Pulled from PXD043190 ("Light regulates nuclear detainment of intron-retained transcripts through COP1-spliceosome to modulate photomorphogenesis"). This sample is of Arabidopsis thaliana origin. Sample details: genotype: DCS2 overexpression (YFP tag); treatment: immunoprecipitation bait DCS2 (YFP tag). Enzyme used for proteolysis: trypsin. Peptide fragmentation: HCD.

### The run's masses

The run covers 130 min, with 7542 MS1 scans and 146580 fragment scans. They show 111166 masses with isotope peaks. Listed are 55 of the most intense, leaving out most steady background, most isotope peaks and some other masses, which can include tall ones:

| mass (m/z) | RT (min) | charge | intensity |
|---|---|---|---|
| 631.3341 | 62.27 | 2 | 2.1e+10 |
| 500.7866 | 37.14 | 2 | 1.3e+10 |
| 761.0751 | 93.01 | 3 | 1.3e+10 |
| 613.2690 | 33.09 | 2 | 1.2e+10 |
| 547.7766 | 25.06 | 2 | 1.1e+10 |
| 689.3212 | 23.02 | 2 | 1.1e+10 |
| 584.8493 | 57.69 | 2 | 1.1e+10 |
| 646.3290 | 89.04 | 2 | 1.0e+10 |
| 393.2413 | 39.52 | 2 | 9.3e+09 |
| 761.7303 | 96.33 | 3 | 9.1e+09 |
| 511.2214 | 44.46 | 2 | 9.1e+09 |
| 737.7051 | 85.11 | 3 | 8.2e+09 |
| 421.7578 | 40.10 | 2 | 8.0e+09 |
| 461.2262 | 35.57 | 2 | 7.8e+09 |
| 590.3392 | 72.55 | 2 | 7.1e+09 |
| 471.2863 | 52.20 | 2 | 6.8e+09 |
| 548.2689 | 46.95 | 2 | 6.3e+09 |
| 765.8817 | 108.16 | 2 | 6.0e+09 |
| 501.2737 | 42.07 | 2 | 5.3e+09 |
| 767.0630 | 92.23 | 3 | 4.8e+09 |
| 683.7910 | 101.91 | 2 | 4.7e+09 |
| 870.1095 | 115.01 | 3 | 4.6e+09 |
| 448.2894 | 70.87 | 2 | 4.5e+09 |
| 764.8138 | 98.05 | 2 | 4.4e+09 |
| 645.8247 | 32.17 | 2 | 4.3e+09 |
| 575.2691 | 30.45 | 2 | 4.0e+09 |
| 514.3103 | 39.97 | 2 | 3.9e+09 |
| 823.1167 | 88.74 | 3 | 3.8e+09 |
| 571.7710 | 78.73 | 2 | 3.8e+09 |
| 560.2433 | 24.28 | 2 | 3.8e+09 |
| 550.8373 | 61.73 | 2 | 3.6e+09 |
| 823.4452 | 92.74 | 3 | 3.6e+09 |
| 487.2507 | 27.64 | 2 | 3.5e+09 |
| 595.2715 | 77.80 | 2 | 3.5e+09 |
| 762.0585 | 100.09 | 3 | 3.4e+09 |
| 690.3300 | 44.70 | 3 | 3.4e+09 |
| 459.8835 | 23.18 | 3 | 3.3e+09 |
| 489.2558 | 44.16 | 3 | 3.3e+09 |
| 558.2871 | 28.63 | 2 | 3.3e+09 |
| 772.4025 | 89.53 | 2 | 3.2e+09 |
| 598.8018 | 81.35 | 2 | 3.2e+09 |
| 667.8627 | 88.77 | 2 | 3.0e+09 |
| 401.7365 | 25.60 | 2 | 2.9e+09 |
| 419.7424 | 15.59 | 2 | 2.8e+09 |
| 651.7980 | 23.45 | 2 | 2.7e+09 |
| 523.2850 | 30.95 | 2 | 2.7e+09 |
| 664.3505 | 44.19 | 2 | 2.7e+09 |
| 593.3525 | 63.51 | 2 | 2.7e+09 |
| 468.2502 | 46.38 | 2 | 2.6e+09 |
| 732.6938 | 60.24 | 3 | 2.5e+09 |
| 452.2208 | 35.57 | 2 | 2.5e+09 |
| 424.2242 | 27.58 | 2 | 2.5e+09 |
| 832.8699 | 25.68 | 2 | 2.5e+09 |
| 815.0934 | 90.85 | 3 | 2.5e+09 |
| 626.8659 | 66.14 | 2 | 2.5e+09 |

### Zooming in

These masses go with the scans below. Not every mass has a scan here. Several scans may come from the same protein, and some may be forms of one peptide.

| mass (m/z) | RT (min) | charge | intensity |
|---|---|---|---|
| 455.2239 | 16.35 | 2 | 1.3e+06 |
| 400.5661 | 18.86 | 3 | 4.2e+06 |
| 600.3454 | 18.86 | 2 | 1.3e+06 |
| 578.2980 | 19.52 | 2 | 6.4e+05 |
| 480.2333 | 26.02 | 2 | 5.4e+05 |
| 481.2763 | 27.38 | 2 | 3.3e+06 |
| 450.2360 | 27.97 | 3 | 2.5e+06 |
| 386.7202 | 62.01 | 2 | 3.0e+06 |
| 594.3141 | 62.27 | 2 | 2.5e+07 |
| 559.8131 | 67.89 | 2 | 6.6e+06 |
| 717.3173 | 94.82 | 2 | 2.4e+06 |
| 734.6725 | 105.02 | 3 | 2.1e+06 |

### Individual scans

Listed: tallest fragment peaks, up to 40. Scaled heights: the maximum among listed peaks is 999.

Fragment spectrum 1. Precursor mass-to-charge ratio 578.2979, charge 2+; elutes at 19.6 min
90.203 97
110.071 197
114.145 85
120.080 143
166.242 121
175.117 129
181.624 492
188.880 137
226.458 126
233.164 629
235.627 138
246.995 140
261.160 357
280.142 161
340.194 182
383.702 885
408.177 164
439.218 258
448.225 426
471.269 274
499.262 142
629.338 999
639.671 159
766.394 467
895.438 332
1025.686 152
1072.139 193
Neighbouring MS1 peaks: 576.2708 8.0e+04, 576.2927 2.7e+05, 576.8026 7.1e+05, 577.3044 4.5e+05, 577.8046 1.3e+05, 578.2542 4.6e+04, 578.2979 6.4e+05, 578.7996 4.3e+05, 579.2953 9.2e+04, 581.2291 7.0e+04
Fragment matches:
m/z 175.117: y1
m/z 471.269: y4
m/z 629.338: y6
m/z 766.394: y7
m/z 383.702: y7(2+)
m/z 895.438: y8
m/z 448.225: y8(2+)
m/z 261.160: b2
m/z 439.218: y8-H2O(2+)
m/z 233.164: a2
m/z 110.071: imm. H
m/z 120.080: imm. F
Possible identities:
1) FIEHGTPAQR [90%]

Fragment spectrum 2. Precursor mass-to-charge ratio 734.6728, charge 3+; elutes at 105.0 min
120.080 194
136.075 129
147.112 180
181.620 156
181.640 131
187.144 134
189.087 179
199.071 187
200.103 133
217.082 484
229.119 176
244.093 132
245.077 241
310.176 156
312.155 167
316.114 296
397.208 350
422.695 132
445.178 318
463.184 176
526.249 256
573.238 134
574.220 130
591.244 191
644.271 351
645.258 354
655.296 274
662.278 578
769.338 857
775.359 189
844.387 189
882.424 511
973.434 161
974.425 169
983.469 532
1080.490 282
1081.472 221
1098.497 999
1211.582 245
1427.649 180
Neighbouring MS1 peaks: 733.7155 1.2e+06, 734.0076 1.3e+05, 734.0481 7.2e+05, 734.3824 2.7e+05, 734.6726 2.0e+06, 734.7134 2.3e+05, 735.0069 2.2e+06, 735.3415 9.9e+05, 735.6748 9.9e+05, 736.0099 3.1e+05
Fragment matches:
m/z 147.112: y1
m/z 310.176: y2
m/z 397.208: y3
m/z 526.249: y4
m/z 655.296: y5
m/z 769.338: y6
m/z 882.424: y7
m/z 983.469: y8
m/z 1098.497: y9
m/z 1211.582: y10
m/z 1427.649: y12
m/z 200.103: b2
m/z 591.244: b5
m/z 662.278: b6
m/z 775.359: b7
m/z 1080.490: y9-H2O
m/z 1081.472: y9-NH3
m/z 445.178: b4-NH3
m/z 573.238: b5-H2O
m/z 574.220: b5-NH3
m/z 644.271: b6-H2O
m/z 645.258: b6-NH3
m/z 844.387: b8-H2O
m/z 973.434: b9-H2O
m/z 189.087: internal-SE-CO
m/z 199.071: internal-SE-H2O
m/z 217.082: internal-SE
m/z 229.119: internal-LD
m/z 244.093: internal-NE
m/z 245.077: internal-DE
m/z 316.114: internal-DEA
m/z 463.184: internal-AFDE
m/z 120.080: imm. F
m/z 136.075: imm. Y
Possible identities:
1) QAFDEAISELDTLNEESYK [99%]

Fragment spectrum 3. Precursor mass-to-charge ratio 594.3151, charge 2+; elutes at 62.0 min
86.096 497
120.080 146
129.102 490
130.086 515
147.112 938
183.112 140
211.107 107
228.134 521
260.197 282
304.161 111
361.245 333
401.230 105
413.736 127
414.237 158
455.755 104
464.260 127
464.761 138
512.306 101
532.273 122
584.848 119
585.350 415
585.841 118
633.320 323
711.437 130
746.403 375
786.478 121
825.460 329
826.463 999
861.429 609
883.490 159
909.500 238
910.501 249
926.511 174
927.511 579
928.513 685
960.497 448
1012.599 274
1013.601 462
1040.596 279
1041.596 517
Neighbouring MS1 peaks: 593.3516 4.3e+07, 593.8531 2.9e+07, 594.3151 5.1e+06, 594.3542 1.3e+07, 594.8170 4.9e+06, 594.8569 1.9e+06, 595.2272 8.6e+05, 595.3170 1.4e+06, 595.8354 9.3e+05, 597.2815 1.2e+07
Fragment matches:
m/z 304.161: y2
m/z 532.273: y4
m/z 633.320: y5
m/z 746.403: y6
m/z 861.429: y7
m/z 960.497: y8
m/z 228.134: b2
m/z 211.107: b2-NH3
m/z 86.096: imm. L/I
Possible identities:
1) LNVDLTVEER [99%]
Probable co-eluting peptide: FPRPVLDTLK/2 at m/z 593.35, with y1 147.112, y2 260.197, y3 361.245, b3 401.230, b7 825.460, b8 926.511

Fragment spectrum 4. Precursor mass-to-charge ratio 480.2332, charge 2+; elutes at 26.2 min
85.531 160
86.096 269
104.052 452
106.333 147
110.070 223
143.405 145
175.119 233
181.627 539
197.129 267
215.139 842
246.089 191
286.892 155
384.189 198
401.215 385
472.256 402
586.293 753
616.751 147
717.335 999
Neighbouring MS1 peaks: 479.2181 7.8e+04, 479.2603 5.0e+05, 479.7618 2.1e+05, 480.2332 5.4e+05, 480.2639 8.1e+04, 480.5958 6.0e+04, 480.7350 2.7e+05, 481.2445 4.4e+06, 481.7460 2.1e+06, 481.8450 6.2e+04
Fragment matches:
m/z 175.119: y1
m/z 401.215: y3
m/z 472.256: y4
m/z 586.293: y5
m/z 717.335: y6
m/z 384.189: y3-NH3
m/z 215.139: a2
m/z 246.089: internal-MN
m/z 86.096: imm. L/I
m/z 104.052: imm. M
Possible identities:
1) EIMNAPER [99%]

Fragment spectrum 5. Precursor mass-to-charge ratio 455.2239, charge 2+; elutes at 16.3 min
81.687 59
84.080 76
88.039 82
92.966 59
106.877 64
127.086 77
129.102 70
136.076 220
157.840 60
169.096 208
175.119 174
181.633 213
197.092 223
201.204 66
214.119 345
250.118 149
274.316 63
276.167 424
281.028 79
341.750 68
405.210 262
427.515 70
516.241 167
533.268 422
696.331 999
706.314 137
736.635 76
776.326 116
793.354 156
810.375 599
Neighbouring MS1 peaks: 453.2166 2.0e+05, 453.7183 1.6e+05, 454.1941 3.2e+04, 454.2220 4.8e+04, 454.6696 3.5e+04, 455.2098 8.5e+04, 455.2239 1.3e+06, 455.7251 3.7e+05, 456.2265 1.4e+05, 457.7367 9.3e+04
Fragment matches:
m/z 175.119: y1
m/z 276.167: y2
m/z 405.210: y3
m/z 533.268: y4
m/z 696.331: y5
m/z 810.375: y6
m/z 214.119: b2
m/z 516.241: y4-NH3
m/z 793.354: y6-NH3
m/z 197.092: b2-NH3
m/z 136.076: imm. Y
Possible identities:
1) VNYQETR [99%]

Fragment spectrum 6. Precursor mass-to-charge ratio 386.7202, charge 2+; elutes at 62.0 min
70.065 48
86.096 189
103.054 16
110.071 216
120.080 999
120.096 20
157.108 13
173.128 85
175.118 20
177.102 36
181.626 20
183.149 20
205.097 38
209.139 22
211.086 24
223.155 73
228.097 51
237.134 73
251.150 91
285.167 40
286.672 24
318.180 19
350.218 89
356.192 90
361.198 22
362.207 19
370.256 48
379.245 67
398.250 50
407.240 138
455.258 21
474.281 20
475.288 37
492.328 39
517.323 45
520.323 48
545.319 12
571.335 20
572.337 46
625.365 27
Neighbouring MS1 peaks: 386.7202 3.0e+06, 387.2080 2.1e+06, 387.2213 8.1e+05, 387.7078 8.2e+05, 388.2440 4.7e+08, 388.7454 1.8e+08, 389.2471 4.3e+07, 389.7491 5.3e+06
Fragment matches:
m/z 356.192: y3
m/z 455.258: y4
m/z 625.365: y6
m/z 205.097: b2
m/z 318.180: b3
m/z 177.102: a2
m/z 209.139: internal-VH-CO
m/z 223.155: internal-HI-CO
m/z 237.134: internal-VH
m/z 251.150: internal-HI
m/z 350.218: internal-LVH
m/z 407.240: internal-GLVH
m/z 86.096: imm. L/I
m/z 110.071: imm. H
m/z 120.080: imm. F
Possible identities:
1) FGLVHIS [35%]

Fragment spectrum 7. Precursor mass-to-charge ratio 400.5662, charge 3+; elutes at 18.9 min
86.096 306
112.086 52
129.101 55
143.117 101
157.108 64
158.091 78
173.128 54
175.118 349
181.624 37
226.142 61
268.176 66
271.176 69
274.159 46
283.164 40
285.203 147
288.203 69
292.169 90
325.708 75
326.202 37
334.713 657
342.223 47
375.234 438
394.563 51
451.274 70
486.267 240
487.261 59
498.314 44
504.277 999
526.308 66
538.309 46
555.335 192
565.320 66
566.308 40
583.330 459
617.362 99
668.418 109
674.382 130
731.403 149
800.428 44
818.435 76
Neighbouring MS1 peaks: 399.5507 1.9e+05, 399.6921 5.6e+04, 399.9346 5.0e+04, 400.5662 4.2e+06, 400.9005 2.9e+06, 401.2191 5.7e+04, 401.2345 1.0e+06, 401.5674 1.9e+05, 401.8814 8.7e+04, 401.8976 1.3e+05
Fragment matches:
m/z 175.118: y1
m/z 288.203: y2
m/z 375.234: y3
m/z 504.277: y4
m/z 617.362: y5
m/z 674.382: y6
m/z 731.403: y7
m/z 818.435: y8
m/z 285.203: b2
m/z 526.308: b5
m/z 583.330: b6
m/z 292.169: b6(2+)
m/z 157.108: y1-H2O
m/z 158.091: y1-NH3
m/z 271.176: y2-NH3
m/z 486.267: y4-H2O
m/z 800.428: y8-H2O
m/z 268.176: b2-NH3
m/z 451.274: b4-H2O
m/z 226.142: b4-H2O(2+)
m/z 565.320: b6-H2O
m/z 566.308: b6-NH3
m/z 283.164: b6-H2O(2+)
m/z 498.314: a5
m/z 555.335: a6
m/z 394.563: p-H2O(3+)
m/z 86.096: imm. L/I
m/z 112.086: imm. R-NH3
Possible identities:
1) RKPSGGIESLR [99%]

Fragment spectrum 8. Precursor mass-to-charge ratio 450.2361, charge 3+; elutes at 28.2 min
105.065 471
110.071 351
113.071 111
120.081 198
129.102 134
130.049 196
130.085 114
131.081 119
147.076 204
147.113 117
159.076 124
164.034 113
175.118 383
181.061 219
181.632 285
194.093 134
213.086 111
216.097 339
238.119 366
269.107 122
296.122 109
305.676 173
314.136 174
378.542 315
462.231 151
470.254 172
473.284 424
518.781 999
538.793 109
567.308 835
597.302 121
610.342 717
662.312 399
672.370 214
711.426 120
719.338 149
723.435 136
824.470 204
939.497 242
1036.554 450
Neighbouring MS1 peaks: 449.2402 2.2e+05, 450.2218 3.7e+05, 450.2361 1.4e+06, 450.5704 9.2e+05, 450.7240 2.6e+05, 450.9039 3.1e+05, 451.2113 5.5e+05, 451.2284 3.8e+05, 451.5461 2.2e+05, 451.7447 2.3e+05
Fragment matches:
m/z 175.118: y1
m/z 473.284: y4
m/z 610.342: y5
m/z 305.676: y5(2+)
m/z 723.435: y6
m/z 824.470: y7
m/z 939.497: y8
m/z 470.254: y8(2+)
m/z 1036.554: y9
m/z 518.781: y9(2+)
m/z 567.308: y10(2+)
m/z 378.542: y10(3+)
m/z 216.097: b2
m/z 296.122: b3-NH3
m/z 213.086: internal-PD
m/z 314.136: internal-PDT
m/z 110.071: imm. H
Possible identities:
1) SQPPDTIHGQLR [99%]

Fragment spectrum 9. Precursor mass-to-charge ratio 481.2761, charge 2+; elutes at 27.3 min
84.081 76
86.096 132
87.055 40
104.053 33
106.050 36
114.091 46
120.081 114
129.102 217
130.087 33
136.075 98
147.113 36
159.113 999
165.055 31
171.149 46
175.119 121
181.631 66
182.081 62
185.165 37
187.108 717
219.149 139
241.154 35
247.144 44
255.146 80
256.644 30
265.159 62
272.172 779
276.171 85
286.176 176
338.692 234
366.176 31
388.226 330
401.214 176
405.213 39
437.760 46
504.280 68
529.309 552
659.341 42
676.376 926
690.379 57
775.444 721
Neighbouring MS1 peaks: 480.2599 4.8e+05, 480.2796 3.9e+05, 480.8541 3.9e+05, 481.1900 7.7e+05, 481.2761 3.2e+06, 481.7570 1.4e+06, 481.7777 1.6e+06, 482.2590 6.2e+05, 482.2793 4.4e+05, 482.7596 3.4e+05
Fragment matches:
m/z 175.119: y1
m/z 272.172: y2
m/z 401.214: y3
m/z 529.309: y4
m/z 265.159: y4(2+)
m/z 676.376: y5
m/z 338.692: y5(2+)
m/z 775.444: y6
m/z 388.226: y6(2+)
m/z 437.760: y7(2+)
m/z 187.108: b2
m/z 286.176: b3
m/z 690.379: b6
m/z 255.146: y2-NH3
m/z 256.644: y4-NH3(2+)
m/z 159.113: a2
m/z 219.149: internal-VF-CO
m/z 247.144: internal-VF
m/z 276.171: internal-FK
m/z 405.213: internal-FKE
m/z 504.280: internal-VFKE
m/z 84.081: imm. K-NH3
m/z 120.081: imm. F
Possible identities:
1) SVVFKEPR [99%]

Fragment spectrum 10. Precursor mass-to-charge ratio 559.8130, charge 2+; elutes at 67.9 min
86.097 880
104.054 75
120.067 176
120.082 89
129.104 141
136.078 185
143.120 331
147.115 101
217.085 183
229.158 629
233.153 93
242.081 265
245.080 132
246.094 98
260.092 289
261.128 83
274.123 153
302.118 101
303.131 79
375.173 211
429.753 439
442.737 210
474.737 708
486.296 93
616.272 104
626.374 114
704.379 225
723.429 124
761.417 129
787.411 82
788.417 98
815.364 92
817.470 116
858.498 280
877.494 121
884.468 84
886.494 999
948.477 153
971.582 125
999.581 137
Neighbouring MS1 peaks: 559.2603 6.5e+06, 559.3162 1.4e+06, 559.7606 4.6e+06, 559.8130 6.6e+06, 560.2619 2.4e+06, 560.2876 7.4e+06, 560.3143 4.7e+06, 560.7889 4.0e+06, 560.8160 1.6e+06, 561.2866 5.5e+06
Fragment matches:
m/z 120.067: y1
m/z 233.153: y2
m/z 877.494: y7
m/z 626.374: b5
m/z 723.429: b6
m/z 886.494: b7
m/z 999.581: b8
m/z 858.498: a7
m/z 971.582: a8
m/z 86.097: imm. L/I
m/z 136.078: imm. Y
Possible identities:
1) LQLRDPYIT [98%]

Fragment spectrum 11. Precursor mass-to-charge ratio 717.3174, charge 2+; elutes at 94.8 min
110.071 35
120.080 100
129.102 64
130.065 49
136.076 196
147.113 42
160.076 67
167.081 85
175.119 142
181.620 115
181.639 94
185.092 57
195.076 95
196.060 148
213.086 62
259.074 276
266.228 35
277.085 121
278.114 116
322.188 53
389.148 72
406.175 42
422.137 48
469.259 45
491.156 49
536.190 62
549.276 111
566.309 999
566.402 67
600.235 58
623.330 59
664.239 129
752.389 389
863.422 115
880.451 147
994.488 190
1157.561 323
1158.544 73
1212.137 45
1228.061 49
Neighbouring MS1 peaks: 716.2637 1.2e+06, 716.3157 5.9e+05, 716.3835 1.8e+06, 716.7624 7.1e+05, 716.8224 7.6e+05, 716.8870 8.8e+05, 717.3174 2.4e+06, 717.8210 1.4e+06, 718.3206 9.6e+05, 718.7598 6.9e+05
Fragment matches:
m/z 175.119: y1
m/z 322.188: y2
m/z 469.259: y3
m/z 566.309: y4
m/z 752.389: y5
m/z 880.451: y6
m/z 994.488: y7
m/z 1157.561: y8
m/z 277.085: b2
m/z 863.422: y6-NH3
m/z 213.086: b2-CH4SO
m/z 259.074: b2-H2O
m/z 422.137: b3-H2O
m/z 664.239: b5-H2O
m/z 278.114: internal-YN
m/z 406.175: internal-YNQ
m/z 120.080: imm. F
m/z 136.076: imm. Y
Possible identities:
1) EM(ox)YNQWPFFR [99%]

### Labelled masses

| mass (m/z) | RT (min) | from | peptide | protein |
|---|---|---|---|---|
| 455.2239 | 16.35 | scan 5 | VNYQETR | phosphoenolpyruvate carboxylase (A0A7G2EJX0) |
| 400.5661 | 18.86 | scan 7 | RKPSGGIESLR | phosphoenolpyruvate carboxylase (A0A7G2EJX0) (or a close relative) |
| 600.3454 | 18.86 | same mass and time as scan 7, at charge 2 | RKPSGGIESLR | phosphoenolpyruvate carboxylase (A0A7G2EJX0) (or a close relative) |
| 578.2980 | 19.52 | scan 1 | FIEHGTPAQR | APUM5 |
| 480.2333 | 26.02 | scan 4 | EIMNAPER | phosphoenolpyruvate carboxylase (A0A7G2EJX0) |
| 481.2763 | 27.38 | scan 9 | SVVFKEPR | phosphoenolpyruvate carboxylase (A0A7G2EJX0) |
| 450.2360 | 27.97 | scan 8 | SQPPDTIHGQLR | phosphoenolpyruvate carboxylase (A0A7G2EJX0) |
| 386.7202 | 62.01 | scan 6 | FGLVHIS (only a guess) | At5g35170, if the peptide is right |
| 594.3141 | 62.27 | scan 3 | LNVDLTVEER | phosphoenolpyruvate carboxylase (A0A7G2EJX0) |
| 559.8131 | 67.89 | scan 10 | LQLRDPYIT | phosphoenolpyruvate carboxylase (A0A7G2EJX0) |
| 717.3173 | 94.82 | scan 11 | EM(ox)YNQWPFFR | phosphoenolpyruvate carboxylase (A0A7G2EJX0) |
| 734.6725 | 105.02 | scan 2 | QAFDEAISELDTLNEESYK | phosphoenolpyruvate carboxylase (A0A7G2EJX0) |

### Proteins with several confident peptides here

- Scans 2, 3, 4, 5, 7, 8, 9, 10 and 11: 9 peptides of phosphoenolpyruvate carboxylase (AT9943_LOCUS9249, A0A7G2EJX0). These scans cover residues 651-662, 723-730, 756-766, 807-816, 855-861, 884-892, 994-1003, 1144-1151 and 1158-1176 of its 1221 residues. 1 of the peptides could also come from a close relative.